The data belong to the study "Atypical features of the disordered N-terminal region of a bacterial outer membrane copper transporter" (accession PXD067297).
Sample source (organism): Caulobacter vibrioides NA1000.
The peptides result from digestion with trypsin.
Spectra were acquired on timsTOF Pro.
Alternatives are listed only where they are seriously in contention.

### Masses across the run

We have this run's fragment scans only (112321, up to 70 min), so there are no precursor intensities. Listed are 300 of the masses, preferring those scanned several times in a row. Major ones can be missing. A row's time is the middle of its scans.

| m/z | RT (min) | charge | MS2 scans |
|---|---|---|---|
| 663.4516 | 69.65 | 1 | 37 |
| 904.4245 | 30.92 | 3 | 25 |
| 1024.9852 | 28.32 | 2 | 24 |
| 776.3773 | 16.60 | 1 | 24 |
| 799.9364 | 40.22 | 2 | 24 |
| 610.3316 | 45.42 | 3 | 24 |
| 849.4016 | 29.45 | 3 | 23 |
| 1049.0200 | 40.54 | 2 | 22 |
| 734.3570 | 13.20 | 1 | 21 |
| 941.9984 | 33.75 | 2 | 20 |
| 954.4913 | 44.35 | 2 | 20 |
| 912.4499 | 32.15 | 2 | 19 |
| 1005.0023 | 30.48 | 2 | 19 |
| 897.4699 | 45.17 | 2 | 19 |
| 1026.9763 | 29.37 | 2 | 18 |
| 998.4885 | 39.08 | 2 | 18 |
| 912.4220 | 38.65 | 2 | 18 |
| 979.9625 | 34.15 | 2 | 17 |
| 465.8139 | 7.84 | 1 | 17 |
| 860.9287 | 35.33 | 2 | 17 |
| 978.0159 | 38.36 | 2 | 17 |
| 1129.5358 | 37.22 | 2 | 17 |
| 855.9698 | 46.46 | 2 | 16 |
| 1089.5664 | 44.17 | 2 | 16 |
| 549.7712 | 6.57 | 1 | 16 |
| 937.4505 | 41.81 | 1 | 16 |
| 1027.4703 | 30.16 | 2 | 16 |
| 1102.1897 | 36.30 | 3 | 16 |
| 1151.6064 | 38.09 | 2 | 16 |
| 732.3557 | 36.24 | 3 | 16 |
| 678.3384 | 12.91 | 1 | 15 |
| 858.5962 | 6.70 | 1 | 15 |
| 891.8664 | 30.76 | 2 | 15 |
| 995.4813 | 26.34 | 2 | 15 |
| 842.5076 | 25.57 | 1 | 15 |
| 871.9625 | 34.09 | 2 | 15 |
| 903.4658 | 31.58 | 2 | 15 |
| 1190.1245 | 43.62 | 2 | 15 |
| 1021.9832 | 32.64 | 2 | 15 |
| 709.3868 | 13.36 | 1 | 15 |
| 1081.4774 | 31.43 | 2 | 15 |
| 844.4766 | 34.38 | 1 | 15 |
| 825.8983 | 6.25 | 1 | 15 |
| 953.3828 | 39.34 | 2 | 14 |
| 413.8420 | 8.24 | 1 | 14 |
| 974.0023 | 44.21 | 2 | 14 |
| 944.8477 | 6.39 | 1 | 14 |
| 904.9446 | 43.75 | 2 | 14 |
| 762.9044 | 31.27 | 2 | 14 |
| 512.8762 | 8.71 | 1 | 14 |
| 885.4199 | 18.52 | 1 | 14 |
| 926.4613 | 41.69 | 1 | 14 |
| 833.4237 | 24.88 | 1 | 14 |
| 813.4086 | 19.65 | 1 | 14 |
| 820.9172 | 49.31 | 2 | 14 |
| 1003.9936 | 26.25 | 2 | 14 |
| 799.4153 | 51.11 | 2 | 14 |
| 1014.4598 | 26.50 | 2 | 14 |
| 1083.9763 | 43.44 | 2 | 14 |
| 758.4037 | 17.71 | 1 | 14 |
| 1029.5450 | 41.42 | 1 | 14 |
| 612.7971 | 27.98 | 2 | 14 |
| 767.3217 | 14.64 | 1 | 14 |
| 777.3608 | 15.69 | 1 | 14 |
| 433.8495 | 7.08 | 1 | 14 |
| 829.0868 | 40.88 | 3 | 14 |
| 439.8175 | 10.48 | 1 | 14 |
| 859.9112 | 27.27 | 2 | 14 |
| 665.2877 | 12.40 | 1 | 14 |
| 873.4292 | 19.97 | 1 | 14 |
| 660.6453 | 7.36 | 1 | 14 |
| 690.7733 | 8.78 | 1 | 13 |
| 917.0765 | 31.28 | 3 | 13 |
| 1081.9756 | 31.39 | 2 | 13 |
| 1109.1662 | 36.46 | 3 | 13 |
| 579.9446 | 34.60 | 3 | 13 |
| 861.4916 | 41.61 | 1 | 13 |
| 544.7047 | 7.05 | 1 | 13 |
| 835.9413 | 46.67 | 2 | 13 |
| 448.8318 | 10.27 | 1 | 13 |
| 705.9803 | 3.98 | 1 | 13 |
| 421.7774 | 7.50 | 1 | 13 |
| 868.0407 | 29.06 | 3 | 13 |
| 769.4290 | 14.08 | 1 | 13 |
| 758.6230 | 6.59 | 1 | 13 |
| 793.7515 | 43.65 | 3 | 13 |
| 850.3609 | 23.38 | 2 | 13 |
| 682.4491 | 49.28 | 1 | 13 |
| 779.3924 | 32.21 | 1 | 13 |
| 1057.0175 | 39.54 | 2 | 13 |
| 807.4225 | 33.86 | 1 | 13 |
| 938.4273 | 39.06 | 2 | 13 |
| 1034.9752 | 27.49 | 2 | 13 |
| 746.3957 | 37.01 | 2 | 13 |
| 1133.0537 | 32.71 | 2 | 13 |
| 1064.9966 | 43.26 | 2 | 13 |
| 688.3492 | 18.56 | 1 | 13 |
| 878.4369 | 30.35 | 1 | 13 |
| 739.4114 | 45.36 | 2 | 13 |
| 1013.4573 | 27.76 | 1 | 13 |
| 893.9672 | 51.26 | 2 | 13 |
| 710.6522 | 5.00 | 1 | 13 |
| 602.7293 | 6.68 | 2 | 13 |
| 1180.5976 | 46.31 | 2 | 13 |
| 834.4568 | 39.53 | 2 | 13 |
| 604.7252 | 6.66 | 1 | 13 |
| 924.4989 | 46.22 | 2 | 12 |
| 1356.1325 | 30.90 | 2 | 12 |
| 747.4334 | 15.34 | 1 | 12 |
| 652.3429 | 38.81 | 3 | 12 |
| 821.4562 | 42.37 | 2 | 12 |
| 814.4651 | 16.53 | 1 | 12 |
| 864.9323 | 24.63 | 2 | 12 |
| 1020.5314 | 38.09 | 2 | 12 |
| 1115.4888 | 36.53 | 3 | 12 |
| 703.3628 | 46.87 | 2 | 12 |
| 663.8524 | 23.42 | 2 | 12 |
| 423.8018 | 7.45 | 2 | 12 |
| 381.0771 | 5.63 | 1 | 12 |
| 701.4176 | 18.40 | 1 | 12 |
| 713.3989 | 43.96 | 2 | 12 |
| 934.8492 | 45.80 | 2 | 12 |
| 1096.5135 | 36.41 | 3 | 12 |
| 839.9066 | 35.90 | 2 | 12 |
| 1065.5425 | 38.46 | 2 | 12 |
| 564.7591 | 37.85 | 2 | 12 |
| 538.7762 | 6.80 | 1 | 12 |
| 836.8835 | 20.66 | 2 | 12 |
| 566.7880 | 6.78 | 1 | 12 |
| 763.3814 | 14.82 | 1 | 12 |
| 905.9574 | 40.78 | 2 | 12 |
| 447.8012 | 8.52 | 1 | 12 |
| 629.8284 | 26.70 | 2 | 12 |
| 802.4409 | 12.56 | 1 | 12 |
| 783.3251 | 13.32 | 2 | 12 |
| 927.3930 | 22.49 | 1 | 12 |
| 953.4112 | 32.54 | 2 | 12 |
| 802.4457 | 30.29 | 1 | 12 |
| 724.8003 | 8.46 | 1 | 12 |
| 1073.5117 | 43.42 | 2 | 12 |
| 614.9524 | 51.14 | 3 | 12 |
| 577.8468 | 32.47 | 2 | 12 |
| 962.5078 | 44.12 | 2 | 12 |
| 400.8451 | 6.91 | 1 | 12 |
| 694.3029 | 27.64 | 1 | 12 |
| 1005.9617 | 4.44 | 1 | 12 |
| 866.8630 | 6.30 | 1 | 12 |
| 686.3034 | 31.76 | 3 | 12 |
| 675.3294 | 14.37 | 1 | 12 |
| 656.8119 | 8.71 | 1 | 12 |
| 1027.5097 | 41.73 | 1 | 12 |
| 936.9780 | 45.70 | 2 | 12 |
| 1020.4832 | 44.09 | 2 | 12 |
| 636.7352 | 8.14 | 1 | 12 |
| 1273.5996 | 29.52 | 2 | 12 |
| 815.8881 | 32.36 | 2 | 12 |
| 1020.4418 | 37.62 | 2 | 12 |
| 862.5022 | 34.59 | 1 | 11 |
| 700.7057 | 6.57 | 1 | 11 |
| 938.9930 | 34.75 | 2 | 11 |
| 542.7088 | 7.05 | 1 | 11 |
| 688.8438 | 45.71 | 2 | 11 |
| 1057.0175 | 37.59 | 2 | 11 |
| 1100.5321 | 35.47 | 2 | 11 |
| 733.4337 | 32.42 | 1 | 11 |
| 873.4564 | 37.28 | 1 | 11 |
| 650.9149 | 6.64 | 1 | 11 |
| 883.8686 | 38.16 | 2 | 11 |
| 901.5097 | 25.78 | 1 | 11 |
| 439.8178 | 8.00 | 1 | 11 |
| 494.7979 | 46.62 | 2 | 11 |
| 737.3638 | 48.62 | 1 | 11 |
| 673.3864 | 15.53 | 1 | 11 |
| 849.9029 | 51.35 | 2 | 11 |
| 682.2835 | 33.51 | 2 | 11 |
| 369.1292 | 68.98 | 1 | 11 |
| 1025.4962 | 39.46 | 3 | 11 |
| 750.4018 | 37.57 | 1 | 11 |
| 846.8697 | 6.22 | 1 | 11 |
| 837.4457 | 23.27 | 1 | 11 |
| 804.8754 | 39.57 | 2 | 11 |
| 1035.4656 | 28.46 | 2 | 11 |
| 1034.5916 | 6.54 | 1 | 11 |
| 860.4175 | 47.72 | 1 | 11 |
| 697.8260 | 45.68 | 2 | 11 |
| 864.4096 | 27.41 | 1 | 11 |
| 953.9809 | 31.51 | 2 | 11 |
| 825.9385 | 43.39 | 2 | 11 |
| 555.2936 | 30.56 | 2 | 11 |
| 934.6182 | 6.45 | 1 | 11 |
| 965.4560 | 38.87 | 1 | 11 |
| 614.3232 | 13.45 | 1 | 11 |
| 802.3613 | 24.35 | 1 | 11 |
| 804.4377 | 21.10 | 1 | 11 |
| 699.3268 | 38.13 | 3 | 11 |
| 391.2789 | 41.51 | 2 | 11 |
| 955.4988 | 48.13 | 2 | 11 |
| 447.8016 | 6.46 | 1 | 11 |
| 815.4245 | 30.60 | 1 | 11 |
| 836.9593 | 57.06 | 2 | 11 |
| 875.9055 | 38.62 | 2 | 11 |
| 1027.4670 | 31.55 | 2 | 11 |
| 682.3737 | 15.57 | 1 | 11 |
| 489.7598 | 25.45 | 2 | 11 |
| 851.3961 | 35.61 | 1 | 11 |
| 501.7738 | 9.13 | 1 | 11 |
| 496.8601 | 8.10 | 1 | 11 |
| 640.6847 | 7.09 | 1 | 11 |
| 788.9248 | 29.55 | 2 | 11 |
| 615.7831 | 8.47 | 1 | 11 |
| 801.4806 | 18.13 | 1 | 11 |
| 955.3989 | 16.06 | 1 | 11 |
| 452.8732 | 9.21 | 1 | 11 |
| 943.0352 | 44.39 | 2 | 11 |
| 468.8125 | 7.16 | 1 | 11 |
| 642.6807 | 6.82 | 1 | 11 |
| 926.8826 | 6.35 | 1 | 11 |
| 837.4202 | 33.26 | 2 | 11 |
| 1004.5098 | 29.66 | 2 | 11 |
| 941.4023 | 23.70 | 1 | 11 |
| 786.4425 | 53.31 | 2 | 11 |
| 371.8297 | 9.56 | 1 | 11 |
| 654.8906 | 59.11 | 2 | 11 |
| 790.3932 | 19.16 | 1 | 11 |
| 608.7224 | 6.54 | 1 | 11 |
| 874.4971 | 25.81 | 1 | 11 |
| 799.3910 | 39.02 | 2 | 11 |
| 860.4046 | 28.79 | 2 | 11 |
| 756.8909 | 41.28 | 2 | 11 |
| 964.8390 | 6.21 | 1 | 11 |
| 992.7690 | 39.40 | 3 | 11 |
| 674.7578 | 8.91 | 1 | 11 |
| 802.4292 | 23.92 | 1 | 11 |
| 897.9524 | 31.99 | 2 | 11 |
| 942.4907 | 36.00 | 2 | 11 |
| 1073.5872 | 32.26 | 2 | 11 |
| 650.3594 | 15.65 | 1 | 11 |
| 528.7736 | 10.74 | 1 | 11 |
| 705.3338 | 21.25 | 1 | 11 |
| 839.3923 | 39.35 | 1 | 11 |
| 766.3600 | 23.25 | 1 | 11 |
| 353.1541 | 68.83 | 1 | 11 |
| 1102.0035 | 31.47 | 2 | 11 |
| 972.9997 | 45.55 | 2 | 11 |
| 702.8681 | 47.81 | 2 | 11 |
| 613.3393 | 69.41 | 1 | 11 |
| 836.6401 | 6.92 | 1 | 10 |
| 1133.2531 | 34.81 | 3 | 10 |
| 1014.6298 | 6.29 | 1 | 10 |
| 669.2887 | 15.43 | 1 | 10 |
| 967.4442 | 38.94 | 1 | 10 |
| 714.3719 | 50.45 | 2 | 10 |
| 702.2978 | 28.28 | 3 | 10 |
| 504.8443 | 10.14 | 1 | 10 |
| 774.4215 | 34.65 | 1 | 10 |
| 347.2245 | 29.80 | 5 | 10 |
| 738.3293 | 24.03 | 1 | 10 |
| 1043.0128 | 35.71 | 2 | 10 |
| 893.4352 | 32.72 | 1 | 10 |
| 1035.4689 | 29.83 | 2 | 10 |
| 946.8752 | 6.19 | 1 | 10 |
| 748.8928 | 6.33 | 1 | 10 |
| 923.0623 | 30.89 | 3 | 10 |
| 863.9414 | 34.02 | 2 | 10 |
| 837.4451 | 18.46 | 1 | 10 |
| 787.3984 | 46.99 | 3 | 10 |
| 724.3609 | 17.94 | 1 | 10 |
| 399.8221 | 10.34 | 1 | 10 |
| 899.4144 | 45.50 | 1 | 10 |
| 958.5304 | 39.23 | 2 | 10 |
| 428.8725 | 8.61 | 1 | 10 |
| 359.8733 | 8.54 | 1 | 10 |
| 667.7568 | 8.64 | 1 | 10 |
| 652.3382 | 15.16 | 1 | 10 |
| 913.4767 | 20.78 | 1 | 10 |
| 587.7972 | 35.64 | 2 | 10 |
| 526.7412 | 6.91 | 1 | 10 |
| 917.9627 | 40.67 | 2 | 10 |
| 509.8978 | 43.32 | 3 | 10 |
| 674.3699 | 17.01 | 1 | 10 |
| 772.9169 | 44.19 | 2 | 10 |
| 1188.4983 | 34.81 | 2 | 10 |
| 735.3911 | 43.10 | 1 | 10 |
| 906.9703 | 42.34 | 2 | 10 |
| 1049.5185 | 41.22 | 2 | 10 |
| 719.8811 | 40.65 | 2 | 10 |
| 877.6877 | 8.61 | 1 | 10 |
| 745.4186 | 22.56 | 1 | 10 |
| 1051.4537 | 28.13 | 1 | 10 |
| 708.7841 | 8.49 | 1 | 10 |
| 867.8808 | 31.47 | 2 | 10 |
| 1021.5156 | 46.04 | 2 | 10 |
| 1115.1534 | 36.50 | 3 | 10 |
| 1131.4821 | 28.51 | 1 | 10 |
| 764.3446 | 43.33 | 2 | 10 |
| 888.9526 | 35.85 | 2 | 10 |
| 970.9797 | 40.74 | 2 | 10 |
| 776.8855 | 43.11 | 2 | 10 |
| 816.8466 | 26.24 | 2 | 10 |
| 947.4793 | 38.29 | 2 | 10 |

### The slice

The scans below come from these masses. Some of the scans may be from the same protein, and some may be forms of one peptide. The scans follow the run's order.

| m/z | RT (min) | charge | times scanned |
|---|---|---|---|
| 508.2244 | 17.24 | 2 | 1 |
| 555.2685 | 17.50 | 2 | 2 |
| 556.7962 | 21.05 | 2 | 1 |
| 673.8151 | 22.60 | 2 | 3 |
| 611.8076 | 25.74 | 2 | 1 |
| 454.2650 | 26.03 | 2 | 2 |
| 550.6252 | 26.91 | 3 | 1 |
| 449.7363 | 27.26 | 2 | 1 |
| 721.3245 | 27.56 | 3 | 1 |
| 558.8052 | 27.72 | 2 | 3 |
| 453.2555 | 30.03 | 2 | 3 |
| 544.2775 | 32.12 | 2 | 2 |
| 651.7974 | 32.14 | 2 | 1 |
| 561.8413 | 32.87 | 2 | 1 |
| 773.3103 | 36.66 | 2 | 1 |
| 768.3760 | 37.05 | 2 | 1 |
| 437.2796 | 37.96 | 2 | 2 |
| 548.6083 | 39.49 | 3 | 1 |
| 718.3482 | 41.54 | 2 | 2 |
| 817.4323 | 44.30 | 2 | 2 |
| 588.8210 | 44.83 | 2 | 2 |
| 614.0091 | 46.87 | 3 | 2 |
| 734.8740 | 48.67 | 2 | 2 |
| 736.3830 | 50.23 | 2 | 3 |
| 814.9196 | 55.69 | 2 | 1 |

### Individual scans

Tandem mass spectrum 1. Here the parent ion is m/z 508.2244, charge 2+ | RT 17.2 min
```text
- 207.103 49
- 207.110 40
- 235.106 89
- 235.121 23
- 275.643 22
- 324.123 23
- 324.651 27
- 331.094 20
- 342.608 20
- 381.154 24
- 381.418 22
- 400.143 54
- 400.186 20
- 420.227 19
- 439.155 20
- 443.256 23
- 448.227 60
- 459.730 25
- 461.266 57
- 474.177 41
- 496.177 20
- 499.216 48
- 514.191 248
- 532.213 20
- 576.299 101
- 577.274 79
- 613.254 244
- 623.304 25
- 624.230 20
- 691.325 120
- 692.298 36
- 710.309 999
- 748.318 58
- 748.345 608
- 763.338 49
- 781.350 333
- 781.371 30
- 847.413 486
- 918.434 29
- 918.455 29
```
Sequence: AYAPVGGHED
Posterior probability: 0.99
Could also be: none found
Protein: Bifunctional protein PutA (putA, A0A0H3C5Q1)
Annotated peaks:
mz,ion
400.143,y_3
514.191,y_5
613.254,y_6
710.309,y_7
781.350,y_8
235.106,b_2
439.155,y_4-H2O
496.177,y_5-H2O
692.298,y_7-H2O
763.338,y_8-H2O
207.110,a_2
499.216,prec-H2O++
448.227,PVGGH internal
577.274,PVGGHE internal

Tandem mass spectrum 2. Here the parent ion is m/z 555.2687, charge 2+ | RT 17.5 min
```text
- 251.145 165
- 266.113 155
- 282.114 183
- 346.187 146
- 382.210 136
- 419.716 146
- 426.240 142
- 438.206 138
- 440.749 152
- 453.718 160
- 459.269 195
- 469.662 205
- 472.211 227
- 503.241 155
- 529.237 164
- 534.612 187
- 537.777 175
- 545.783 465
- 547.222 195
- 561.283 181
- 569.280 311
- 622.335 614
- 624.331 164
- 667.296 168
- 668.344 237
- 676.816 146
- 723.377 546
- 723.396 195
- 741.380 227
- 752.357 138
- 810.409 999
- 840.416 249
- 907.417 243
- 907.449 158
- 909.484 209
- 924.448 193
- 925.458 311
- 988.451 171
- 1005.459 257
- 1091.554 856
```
Sequence: NANSTYLNGR
Posterior probability: 0.99
Could also be: none found
Protein: Glucokinase (CCNA_02549, A0A0H3CAT2)
Annotated peaks:
mz,ion
346.187,y_3
459.269,y_4
622.335,y_5
723.377,y_6
810.409,y_7
924.448,y_8
907.417,y_8-NH3
453.718,y_8-H2O++

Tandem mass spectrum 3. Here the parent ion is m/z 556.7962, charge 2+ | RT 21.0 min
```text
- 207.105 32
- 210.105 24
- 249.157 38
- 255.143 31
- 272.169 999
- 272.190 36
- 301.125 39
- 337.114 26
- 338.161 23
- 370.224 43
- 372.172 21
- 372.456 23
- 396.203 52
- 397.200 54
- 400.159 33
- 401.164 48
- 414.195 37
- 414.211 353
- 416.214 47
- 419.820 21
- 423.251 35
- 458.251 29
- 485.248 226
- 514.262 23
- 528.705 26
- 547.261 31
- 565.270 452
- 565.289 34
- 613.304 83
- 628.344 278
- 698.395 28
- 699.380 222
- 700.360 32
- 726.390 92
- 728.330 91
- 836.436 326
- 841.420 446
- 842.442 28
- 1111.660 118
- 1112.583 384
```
Sequence: LYHAAGLDPR
Posterior probability: 0.99
Could also be: none found
Protein: Bifunctional protein PutA (putA, A0A0H3C5Q1)
Annotated peaks:
mz,ion
272.169,y_2
628.344,y_6
699.380,y_7
836.436,y_8
414.211,b_3
485.248,b_4
613.304,b_6
726.390,b_7
841.420,b_8
255.143,y_2-NH3
396.203,b_3-H2O
249.157,a_2
698.395,a_7
1112.583,prec

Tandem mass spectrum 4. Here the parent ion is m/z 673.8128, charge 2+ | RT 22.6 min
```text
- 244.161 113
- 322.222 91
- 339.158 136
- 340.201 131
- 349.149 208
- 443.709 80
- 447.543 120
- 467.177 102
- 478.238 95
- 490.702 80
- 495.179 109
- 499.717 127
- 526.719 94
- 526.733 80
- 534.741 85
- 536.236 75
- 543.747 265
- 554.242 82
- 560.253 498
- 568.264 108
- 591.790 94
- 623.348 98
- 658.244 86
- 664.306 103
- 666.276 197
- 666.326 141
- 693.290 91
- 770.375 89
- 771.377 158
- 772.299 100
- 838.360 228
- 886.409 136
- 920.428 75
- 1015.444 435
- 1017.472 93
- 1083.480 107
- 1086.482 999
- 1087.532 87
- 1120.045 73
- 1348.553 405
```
Sequence: KPNPGNYDEALE
Posterior probability: 0.65
Could also be: none found
Protein: Glucokinase (CCNA_02549, A0A0H3CAT2), if the peptide is right
Annotated peaks:
mz,ion
340.201,b_3
771.377,b_7
886.409,b_8
443.709,b_8++
1015.444,b_9
1086.482,b_10
543.747,b_10++
499.717,b_9-NH3++
534.741,b_10-H2O++

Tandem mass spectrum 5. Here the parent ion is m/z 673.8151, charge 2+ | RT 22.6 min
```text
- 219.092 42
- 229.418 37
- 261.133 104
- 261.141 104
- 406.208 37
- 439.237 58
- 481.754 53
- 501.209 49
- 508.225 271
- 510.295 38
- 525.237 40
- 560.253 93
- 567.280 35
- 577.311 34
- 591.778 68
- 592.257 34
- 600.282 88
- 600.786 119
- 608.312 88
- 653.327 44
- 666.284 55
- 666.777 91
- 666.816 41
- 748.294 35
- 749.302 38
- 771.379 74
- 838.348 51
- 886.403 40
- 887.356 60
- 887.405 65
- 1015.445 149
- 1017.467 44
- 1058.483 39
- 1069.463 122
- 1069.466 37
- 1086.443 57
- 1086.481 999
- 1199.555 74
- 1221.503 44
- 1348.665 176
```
Sequence: KPNPGNYDEALE
Posterior probability: 0.99
Could also be: none found
Protein: Glucokinase (CCNA_02549, A0A0H3CAT2)
Annotated peaks:
mz,ion
261.141,y_2
608.312,b_6
771.379,b_7
886.403,b_8
1015.445,b_9
508.225,b_9++
1086.481,b_10
1199.555,b_11
600.282,b_11++
1069.463,b_10-NH3
591.778,b_11-NH3++
1058.483,a_10
600.786,b_11++ isotope

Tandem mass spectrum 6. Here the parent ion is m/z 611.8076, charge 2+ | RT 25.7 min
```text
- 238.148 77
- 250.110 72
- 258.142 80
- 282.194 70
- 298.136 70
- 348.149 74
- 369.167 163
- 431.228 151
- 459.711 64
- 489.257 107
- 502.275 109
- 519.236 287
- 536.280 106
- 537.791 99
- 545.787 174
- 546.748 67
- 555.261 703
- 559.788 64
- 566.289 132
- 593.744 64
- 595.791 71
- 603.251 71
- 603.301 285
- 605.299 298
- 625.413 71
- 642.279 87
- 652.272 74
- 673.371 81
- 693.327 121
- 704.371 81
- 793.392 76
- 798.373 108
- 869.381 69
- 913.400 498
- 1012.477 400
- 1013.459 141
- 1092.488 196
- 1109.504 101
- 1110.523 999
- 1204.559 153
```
Sequence: LPVDGVHVGQSD
Posterior probability: 0.80
Could also be: none found
Protein: Thiamine-phosphate synthase (thiE, A0A0H3CD41), if the peptide is right
Annotated peaks:
mz,ion
642.279,y_6
798.373,y_8
913.400,y_9
1012.477,y_10
1109.504,y_11
555.261,y_11++
1092.488,y_11-NH3
546.748,y_11-NH3++
536.280,b_11-H2O++
603.301,prec-NH3++
605.299,PVDGVH internal

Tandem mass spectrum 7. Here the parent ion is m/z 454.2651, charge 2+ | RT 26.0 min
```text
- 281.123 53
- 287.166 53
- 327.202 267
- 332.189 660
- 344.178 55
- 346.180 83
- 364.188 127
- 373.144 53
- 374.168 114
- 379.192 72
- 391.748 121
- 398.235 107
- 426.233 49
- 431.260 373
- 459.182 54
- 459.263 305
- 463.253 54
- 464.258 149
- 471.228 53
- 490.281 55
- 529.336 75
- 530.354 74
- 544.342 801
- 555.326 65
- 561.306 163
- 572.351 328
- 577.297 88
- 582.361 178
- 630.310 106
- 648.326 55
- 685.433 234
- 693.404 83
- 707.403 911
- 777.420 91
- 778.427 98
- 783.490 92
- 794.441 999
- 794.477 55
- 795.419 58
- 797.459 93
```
Sequence: LSYLVNAK
Posterior probability: 0.99
Could also be: none found
Protein: Bifunctional protein PutA (putA, A0A0H3C5Q1)
Annotated peaks:
mz,ion
332.189,y_3
431.260,y_4
544.342,y_5
707.403,y_6
794.441,y_7
364.188,b_3
777.420,y_7-NH3
346.180,b_3-H2O
459.263,b_4-H2O
327.202,LVN internal
398.235,LVNA internal
463.253,SYLV internal

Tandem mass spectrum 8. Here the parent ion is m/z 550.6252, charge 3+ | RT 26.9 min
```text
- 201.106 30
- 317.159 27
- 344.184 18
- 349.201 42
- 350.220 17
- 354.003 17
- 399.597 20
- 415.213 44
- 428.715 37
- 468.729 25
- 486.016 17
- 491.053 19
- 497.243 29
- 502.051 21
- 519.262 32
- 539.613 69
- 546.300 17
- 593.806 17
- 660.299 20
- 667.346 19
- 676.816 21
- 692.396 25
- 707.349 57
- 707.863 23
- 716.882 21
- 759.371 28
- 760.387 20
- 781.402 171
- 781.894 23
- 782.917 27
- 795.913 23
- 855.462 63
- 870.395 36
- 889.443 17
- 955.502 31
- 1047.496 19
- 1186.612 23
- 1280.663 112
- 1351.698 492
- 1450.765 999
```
Sequence: AQVAGRPDYPVFTTK
Posterior probability: 0.40
Could also be: none found
Protein: Bifunctional protein PutA (putA, A0A0H3C5Q1), if the peptide is right
Annotated peaks:
mz,ion
692.396,y_6
855.462,y_7
1280.663,y_11
1351.698,y_12
1450.765,y_13
667.346,y_12-H2O++
716.882,y_13-H2O++
781.402,y_14-NH3++
519.262,b_10-H2O++

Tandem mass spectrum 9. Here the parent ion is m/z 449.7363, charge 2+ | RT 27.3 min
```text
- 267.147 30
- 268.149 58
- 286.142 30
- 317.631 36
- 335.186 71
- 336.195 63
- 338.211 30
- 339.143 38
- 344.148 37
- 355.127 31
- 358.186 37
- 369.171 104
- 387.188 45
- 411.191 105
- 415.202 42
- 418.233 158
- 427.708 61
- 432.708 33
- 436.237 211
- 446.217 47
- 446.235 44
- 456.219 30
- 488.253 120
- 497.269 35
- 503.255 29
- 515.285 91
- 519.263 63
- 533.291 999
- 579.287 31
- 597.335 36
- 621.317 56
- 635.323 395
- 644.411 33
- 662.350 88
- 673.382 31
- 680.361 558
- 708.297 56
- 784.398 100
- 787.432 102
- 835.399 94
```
Sequence: AFFPTSTK
Posterior probability: 0.98
Could also be: none found
Protein: Thiamine-phosphate synthase (thiE, A0A0H3CD41)
Annotated peaks:
mz,ion
335.186,y_3
436.237,y_4
533.291,y_5
267.147,y_5++
680.361,y_6
418.233,y_4-H2O
515.285,y_5-H2O
662.350,y_6-H2O
387.188,PTST internal

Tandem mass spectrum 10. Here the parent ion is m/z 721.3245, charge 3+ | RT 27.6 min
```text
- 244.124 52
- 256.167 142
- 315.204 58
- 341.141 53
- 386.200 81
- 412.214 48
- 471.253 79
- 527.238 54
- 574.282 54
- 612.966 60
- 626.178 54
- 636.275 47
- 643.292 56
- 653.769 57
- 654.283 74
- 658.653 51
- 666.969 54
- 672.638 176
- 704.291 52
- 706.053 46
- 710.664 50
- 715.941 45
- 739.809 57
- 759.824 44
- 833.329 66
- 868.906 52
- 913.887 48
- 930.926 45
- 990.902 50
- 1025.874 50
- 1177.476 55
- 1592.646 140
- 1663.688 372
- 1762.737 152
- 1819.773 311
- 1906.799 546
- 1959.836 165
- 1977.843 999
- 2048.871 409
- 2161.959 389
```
Sequence: no peptide assigned

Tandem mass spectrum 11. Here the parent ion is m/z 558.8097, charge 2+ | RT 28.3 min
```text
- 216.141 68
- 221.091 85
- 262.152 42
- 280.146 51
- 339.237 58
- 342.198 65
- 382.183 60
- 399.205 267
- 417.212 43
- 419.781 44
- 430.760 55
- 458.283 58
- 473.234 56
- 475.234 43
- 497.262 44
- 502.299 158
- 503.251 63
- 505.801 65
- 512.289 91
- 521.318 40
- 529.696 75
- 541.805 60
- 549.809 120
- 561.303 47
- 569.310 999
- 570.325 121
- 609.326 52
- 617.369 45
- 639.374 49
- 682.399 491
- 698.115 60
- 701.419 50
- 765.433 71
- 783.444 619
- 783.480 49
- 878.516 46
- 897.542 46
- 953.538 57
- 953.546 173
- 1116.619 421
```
Sequence: YGLTLGIHSR
Posterior probability: 0.99
Could also be: none found
Protein: Bifunctional protein PutA (putA, A0A0H3C5Q1)
Annotated peaks:
mz,ion
262.152,y_2
399.205,y_3
512.289,y_4
569.310,y_5
682.399,y_6
783.444,y_7
953.546,y_9
221.091,b_2
382.183,y_3-NH3
765.433,y_7-H2O
878.516,y_8-H2O
417.212,b_4-H2O
549.809,prec-H2O++

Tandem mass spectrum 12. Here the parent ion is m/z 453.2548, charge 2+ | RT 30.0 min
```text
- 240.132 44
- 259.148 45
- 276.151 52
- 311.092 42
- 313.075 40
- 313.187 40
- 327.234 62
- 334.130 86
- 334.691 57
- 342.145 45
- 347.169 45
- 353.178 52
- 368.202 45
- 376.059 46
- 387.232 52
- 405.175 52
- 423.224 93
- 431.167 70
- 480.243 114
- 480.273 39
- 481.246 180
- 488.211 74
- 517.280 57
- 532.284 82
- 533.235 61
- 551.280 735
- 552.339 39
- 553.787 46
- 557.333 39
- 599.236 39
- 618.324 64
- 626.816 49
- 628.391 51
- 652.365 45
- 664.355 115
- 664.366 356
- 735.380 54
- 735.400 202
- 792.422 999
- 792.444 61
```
Sequence: LGALAGFEK
Posterior probability: 0.99
Could also be: none found
Protein: Phosphomannomutase/phosphoglucomutase (CCNA_02347, A0A0H3CAF5)
Annotated peaks:
mz,ion
276.151,y_2
423.224,y_3
480.243,y_4
551.280,y_5
664.366,y_6
735.400,y_7
368.202,y_7++
792.422,y_8
313.187,GALA internal
405.175,AGFE internal

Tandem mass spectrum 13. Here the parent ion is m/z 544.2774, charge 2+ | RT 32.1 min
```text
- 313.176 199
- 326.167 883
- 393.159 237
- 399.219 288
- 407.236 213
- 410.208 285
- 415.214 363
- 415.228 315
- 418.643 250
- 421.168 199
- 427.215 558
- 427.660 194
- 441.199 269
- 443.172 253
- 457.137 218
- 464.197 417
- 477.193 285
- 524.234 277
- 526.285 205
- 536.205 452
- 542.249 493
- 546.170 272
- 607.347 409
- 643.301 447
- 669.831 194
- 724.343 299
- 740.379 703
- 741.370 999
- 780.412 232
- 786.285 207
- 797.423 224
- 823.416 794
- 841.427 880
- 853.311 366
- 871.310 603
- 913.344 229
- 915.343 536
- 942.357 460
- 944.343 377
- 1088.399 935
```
Sequence: VVTDPIDTVE
Posterior probability: 0.65
Could also be: none found
Protein: Bifunctional protein PutA (putA, A0A0H3C5Q1), if the peptide is right
Annotated peaks:
mz,ion
415.214,b_4
740.379,b_7
841.427,b_8
607.347,b_6-H2O
823.416,b_8-H2O

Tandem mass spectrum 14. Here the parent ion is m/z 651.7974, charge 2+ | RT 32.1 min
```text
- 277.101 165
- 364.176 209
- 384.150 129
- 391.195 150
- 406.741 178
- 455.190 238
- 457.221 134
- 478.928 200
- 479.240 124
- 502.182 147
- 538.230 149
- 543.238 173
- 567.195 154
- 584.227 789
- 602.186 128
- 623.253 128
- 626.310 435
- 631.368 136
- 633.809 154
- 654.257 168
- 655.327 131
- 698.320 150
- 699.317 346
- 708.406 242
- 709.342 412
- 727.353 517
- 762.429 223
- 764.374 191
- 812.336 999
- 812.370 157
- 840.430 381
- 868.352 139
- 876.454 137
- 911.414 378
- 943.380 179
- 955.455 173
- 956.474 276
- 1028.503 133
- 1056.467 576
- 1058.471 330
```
Sequence: HNLNFTIDAEE
Posterior probability: 0.99
Could also be: none found
Protein: Bifunctional protein PutA (putA, A0A0H3C5Q1)
Annotated peaks:
mz,ion
277.101,y_2
479.240,b_4
626.310,b_5
727.353,b_6
364.176,b_6++
840.430,b_7
955.455,b_8
709.342,b_6-H2O

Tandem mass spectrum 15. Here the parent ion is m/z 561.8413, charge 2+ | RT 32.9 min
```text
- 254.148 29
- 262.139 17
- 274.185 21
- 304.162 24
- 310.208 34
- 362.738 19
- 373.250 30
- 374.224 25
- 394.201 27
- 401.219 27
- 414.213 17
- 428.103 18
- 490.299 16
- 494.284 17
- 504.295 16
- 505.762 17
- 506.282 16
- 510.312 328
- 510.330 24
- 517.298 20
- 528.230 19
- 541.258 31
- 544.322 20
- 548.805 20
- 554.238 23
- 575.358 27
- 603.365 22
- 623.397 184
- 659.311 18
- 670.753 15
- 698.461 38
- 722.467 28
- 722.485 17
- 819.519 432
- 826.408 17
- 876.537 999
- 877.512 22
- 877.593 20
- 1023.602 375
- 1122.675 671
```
Sequence: VFGPVLHVVR
Posterior probability: 0.99
Could also be: none found
Protein: Bifunctional protein PutA (putA, A0A0H3C5Q1)
Annotated peaks:
mz,ion
274.185,y_2
373.250,y_3
510.312,y_4
623.397,y_5
722.467,y_6
819.519,y_7
876.537,y_8
1023.602,y_9
304.162,b_3
401.219,b_4
1122.675,prec
254.148,GPV internal

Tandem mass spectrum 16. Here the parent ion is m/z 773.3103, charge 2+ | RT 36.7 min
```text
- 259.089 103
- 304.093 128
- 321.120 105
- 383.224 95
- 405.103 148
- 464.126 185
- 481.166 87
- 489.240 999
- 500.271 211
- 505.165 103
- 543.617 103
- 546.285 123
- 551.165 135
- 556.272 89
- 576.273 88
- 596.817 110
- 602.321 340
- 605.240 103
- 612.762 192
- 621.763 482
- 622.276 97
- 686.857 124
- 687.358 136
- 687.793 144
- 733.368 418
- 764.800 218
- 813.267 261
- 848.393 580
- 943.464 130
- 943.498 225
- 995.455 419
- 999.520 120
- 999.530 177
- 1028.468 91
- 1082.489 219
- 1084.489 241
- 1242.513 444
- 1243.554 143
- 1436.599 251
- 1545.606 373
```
Sequence: GDMC(+57.02)SFDMLGEGAR
Posterior probability: 0.99
Could also be: none found
Protein: Bifunctional protein PutA (putA, A0A0H3C5Q1)
Annotated peaks:
mz,ion
489.240,y_5
602.321,y_6
733.368,y_7
848.393,y_8
995.455,y_9
1082.489,y_10
1242.513,y_11
621.763,y_11++
304.093,b_3
464.126,b_4
551.165,b_5
813.267,b_7
612.762,y_11-H2O++
764.800,prec-NH3++
1545.606,prec

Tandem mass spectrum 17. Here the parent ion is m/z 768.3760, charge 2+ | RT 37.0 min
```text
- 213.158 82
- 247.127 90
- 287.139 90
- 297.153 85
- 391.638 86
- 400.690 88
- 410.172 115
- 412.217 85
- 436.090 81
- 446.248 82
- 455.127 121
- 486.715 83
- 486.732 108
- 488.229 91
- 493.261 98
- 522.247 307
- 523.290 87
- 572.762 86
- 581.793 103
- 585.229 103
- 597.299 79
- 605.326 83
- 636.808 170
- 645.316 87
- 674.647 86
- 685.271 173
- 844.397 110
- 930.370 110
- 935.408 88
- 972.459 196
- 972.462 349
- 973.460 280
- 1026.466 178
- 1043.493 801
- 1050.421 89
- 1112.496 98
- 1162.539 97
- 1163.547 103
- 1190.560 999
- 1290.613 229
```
Sequence: VIAAC(+57.02)GNGTAGAFVVE
Posterior probability: 0.90
Could also be: none found
Protein: Phosphomannomutase/phosphoglucomutase (CCNA_02347, A0A0H3CAF5)
Annotated peaks:
mz,ion
247.127,y_2
493.261,y_4
213.158,b_2
844.397,b_9
972.459,b_11
1043.493,b_12
1190.560,b_13
1026.466,b_12-NH3

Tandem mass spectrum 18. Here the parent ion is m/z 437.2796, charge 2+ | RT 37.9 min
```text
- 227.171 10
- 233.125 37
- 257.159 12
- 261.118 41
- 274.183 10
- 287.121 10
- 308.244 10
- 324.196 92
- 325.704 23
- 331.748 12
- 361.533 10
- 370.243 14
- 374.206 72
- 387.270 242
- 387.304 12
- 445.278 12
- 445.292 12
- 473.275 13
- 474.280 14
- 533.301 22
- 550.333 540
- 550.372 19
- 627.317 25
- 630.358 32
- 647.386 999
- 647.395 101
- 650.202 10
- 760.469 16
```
Sequence: LLPYLVR
Posterior probability: 0.99
Could also be: none found
Protein: Bifunctional protein PutA (putA, A0A0H3C5Q1)
Annotated peaks:
mz,ion
274.183,y_2
387.270,y_3
550.333,y_4
647.386,y_5
324.196,y_5++
760.469,y_6
227.171,b_2
257.159,y_2-NH3
370.243,y_3-NH3
533.301,y_4-NH3
630.358,y_5-NH3
374.206,LPY internal
473.275,PYLV internal

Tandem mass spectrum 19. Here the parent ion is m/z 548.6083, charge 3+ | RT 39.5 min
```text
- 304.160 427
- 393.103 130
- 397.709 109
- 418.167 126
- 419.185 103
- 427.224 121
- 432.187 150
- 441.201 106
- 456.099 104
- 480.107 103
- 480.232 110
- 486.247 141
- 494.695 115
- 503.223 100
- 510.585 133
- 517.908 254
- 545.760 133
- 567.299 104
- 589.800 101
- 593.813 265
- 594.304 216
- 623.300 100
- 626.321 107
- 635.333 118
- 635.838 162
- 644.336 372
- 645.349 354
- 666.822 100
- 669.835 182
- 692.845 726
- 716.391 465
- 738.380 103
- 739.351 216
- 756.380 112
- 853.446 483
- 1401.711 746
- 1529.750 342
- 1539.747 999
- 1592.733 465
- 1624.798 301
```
Sequence: NGANTSFVHALLDER
Posterior probability: 0.99
Could also be: none found
Protein: Bifunctional protein PutA (putA, A0A0H3C5Q1)
Annotated peaks:
mz,ion
304.160,y_2
419.185,y_3
645.349,y_5
716.391,y_6
853.446,y_7
427.224,y_7++
593.813,y_10++
644.336,y_11++
1401.711,y_12
1529.750,y_14
635.333,y_11-H2O++
692.845,y_12-NH3++
756.380,y_14-H2O++
635.838,y_11-H2O++ isotope

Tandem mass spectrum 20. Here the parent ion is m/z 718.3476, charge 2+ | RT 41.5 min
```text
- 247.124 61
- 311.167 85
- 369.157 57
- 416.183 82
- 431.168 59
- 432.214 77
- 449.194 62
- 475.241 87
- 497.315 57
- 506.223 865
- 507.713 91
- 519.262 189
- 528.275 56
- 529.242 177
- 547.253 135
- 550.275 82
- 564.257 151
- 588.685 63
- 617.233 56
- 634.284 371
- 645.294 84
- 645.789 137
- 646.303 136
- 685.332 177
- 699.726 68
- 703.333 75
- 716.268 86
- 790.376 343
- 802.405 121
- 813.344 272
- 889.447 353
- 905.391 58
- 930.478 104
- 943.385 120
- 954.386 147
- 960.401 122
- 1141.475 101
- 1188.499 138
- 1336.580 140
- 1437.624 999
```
Sequence: SMTGAVVGVQPFGGE
Posterior probability: 0.90
Could also be: none found
Protein: Bifunctional protein PutA (putA, A0A0H3C5Q1)
Annotated peaks:
mz,ion
506.223,y_5
634.284,y_6
790.376,y_8
889.447,y_9
547.253,b_6
703.333,b_8
802.405,b_9
930.478,b_10
529.242,b_6-H2O
685.332,b_8-H2O
519.262,a_6

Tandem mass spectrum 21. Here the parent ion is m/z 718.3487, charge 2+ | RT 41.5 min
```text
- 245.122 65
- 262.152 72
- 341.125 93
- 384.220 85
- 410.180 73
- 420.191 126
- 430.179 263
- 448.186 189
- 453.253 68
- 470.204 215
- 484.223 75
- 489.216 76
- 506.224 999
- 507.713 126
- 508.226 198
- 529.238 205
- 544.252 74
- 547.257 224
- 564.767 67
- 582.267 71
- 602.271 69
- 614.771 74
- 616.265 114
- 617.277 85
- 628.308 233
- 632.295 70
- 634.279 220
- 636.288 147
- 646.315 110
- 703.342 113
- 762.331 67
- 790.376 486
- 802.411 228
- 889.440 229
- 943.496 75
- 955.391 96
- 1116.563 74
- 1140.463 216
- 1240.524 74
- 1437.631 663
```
Same precursor as scan 20 and at about the same time. Shared peaks include scan 20's b_6, b_8, b_9, y_5, y_6, y_8 and y_9.
Sequence: SMTGAVVGVQPFGGE
Posterior probability: 0.99
Could also be: none found
Protein: Bifunctional protein PutA (putA, A0A0H3C5Q1)
Annotated peaks:
mz,ion
506.224,y_5
634.279,y_6
790.376,y_8
889.440,y_9
1116.563,y_12
448.186,b_5
547.257,b_6
646.315,b_7
703.342,b_8
802.411,b_9
616.265,y_6-H2O
430.179,b_5-H2O
529.238,b_6-H2O
628.308,b_7-H2O
420.191,a_5
384.220,VGVQ internal

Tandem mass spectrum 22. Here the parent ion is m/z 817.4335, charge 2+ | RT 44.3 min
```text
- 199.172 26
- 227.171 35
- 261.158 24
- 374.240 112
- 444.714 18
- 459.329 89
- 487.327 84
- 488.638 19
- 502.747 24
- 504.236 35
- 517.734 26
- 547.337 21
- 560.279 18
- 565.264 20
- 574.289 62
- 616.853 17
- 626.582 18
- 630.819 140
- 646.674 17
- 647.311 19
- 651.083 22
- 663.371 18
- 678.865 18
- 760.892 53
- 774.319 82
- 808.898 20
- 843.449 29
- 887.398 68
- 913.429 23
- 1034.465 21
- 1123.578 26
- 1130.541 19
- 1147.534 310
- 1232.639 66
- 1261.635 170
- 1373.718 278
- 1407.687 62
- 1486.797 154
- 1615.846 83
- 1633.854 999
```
Sequence: LLFLPHDTADHIIE
Posterior probability: 0.99
Could also be: none found
Protein: Bifunctional protein PutA (putA, A0A0H3C5Q1)
Annotated peaks:
mz,ion
913.429,y_8
1147.534,y_10
1407.687,y_12
760.892,y_13++
227.171,b_2
374.240,b_3
487.327,b_4
1123.578,b_10
630.819,b_11++
1373.718,b_12
1486.797,b_13
565.264,y_10-H2O++
459.329,a_4
1633.854,prec

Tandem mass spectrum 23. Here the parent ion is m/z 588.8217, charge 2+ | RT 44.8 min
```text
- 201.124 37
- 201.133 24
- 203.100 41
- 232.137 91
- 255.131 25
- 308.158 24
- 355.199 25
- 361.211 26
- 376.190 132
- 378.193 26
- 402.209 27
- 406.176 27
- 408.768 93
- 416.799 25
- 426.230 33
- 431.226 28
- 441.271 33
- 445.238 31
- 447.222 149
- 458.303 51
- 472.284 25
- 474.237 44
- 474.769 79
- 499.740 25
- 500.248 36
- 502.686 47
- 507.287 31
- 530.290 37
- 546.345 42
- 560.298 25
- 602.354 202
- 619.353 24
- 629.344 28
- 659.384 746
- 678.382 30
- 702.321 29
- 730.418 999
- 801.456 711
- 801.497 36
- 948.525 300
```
Sequence: DLFAAGGSILGR
Posterior probability: 0.99
Could also be: none found
Protein: Phosphomannomutase/phosphoglucomutase (CCNA_02347, A0A0H3CAF5)
Annotated peaks:
mz,ion
232.137,y_2
458.303,y_4
602.354,y_6
659.384,y_7
730.418,y_8
801.456,y_9
948.525,y_10
474.769,y_10++
376.190,b_3
447.222,b_4
500.248,b_5-H2O
201.124,a_2

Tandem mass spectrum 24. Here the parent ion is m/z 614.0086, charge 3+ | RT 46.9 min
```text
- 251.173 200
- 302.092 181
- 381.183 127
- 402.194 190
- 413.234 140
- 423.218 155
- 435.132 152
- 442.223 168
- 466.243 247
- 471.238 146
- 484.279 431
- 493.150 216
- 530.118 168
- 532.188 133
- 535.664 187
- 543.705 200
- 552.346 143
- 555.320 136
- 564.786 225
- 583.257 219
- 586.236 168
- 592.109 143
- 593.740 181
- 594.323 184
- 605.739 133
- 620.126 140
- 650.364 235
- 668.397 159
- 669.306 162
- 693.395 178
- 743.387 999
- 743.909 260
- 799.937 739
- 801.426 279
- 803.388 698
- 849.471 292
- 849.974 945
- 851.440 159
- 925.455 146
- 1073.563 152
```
Sequence: AAVIADLLAAKPLSSEDR
Posterior probability: 0.90
Could also be: none found
Protein: Bifunctional protein PutA (putA, A0A0H3C5Q1)
Annotated peaks:
mz,ion
803.388,y_7
402.194,y_7++
466.243,y_8++
1073.563,y_10
650.364,y_12++
743.387,y_14++
799.937,y_15++
849.471,y_16++
413.234,IADL internal

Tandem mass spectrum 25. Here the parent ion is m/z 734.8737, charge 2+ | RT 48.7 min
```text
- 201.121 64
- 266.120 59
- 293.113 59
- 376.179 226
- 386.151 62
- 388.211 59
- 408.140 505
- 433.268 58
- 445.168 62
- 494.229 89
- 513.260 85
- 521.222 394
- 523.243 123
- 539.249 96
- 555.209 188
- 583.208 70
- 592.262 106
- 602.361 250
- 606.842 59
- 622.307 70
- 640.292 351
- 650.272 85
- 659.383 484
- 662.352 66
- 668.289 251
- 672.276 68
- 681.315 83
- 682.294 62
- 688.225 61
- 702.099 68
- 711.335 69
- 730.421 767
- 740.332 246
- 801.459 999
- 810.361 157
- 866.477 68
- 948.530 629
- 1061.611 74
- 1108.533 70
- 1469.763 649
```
Relative to scan 23, this peptide measures about 292.10 Da heavier. Recurring here: that scan's y_6, y_7, y_8, y_9 and y_10. Shifted by that mass: scan 23's b_3 to 668.289 (b_5 here).
Sequence: YEDLFAAGGSILGR
Posterior probability: 0.99
Could also be: none found
Protein: Phosphomannomutase/phosphoglucomutase (CCNA_02347, A0A0H3CAF5)
Annotated peaks:
mz,ion
602.361,y_6
659.383,y_7
730.421,y_8
801.459,y_9
948.530,y_10
1061.611,y_11
293.113,b_2
408.140,b_3
521.222,b_4
668.289,b_5
810.361,b_7
640.292,a_5
201.121,SI internal

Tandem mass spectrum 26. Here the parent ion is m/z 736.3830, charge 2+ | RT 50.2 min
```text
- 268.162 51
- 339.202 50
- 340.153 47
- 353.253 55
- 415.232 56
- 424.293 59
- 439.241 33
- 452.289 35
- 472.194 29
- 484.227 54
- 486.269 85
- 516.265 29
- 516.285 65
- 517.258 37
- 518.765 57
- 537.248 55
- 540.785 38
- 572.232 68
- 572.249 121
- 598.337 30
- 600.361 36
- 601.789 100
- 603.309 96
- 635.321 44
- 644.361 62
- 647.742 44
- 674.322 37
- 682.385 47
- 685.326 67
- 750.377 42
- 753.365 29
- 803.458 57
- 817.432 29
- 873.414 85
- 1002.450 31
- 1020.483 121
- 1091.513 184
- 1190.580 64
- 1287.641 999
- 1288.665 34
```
Sequence: ALPVAFTSLTMSPH
Posterior probability: 0.99
Could also be: none found
Protein: Phosphomannomutase/phosphoglucomutase (CCNA_02347, A0A0H3CAF5)
Annotated peaks:
mz,ion
572.249,y_5
685.326,y_6
873.414,y_8
1020.483,y_9
1091.513,y_10
1190.580,y_11
1287.641,y_12
452.289,b_5
537.248,y_10-H2O++
635.321,y_12-H2O++
682.385,b_7-H2O
424.293,a_5
415.232,PVAF internal
516.285,PVAFT internal
603.309,PVAFTS internal

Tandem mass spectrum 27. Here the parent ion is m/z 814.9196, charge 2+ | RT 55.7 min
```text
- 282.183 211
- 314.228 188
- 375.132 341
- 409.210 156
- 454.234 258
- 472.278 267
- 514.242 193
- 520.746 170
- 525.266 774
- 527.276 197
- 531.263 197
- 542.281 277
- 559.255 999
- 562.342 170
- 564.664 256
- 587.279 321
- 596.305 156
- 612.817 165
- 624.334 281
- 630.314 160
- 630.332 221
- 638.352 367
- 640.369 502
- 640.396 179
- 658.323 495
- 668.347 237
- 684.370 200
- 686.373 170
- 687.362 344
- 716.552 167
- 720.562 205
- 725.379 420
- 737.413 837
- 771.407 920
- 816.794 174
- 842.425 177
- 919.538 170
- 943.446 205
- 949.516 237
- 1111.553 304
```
Sequence: GAMDALVLGDPALAVTD
Posterior probability: 0.75
Could also be: none found
Protein: Bifunctional protein PutA (putA, A0A0H3C5Q1), if the peptide is right
Annotated peaks:
mz,ion
686.373,y_7
375.132,b_4
559.255,b_6
658.323,b_7
771.407,b_8
1111.553,b_12
531.263,a_6
630.332,a_7
282.183,PAL internal

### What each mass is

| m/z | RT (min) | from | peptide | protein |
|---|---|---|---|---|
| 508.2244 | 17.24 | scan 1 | AYAPVGGHED | putA |
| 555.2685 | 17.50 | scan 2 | NANSTYLNGR | Glucokinase (A0A0H3CAT2) |
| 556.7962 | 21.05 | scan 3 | LYHAAGLDPR | putA |
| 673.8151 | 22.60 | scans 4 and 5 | KPNPGNYDEALE | Glucokinase (A0A0H3CAT2) |
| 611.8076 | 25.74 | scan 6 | LPVDGVHVGQSD (uncertain) | thiE, if the peptide is right |
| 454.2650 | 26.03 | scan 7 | LSYLVNAK | putA |
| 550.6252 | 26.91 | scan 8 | AQVAGRPDYPVFTTK (only a guess) | putA, if the peptide is right |
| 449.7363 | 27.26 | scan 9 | AFFPTSTK | thiE |
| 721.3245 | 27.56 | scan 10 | unlabelled | - |
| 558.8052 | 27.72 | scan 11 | YGLTLGIHSR | putA |
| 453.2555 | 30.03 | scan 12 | LGALAGFEK | Phosphomannomutase/phosphoglucomutase (A0A0H3CAF5) |
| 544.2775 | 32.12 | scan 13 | VVTDPIDTVE (uncertain) | putA, if the peptide is right |
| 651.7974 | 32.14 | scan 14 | HNLNFTIDAEE | putA |
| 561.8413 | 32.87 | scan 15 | VFGPVLHVVR | putA |
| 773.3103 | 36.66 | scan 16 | GDMC(+57.02)SFDMLGEGAR | putA |
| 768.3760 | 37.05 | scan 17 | VIAAC(+57.02)GNGTAGAFVVE | Phosphomannomutase/phosphoglucomutase (A0A0H3CAF5) |
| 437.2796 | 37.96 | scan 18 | LLPYLVR | putA |
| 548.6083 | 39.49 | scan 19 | NGANTSFVHALLDER | putA |
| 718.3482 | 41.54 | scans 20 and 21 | SMTGAVVGVQPFGGE | putA |
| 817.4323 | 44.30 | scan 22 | LLFLPHDTADHIIE | putA |
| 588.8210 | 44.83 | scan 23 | DLFAAGGSILGR | Phosphomannomutase/phosphoglucomutase (A0A0H3CAF5) |
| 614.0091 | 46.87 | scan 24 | AAVIADLLAAKPLSSEDR | putA |
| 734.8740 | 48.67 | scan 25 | YEDLFAAGGSILGR | Phosphomannomutase/phosphoglucomutase (A0A0H3CAF5) |
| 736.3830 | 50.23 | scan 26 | ALPVAFTSLTMSPH | Phosphomannomutase/phosphoglucomutase (A0A0H3CAF5) |
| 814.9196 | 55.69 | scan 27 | GAMDALVLGDPALAVTD (uncertain) | putA, if the peptide is right |

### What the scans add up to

- Scans 1, 3, 7, 11, 14, 15, 16, 18, 19, 20, 21, 22 and 24: 12 peptides of Bifunctional protein PutA (putA, A0A0H3C5Q1). These scans cover residues 16-33, 187-200, 271-281, 372-379, 441-457, 462-476, 726-735, 828-841, 917-926, 944-953 and 975-989 of its 1029 residues. Scans 8, 13 and 27 may belong here too.
- Scans 2 and 5: 2 peptides of Glucokinase (CCNA_02549, A0A0H3CAT2). These scans cover residues 30-41 and 78-87 of its 296 residues. Scan 4 may belong here too.
- Scans 12, 17, 23, 25 and 26: 5 peptides of Phosphomannomutase/phosphoglucomutase (CCNA_02347, A0A0H3CAF5). These scans cover residues 191-206, 337-345, 387-400 and 417-430 of its 498 residues.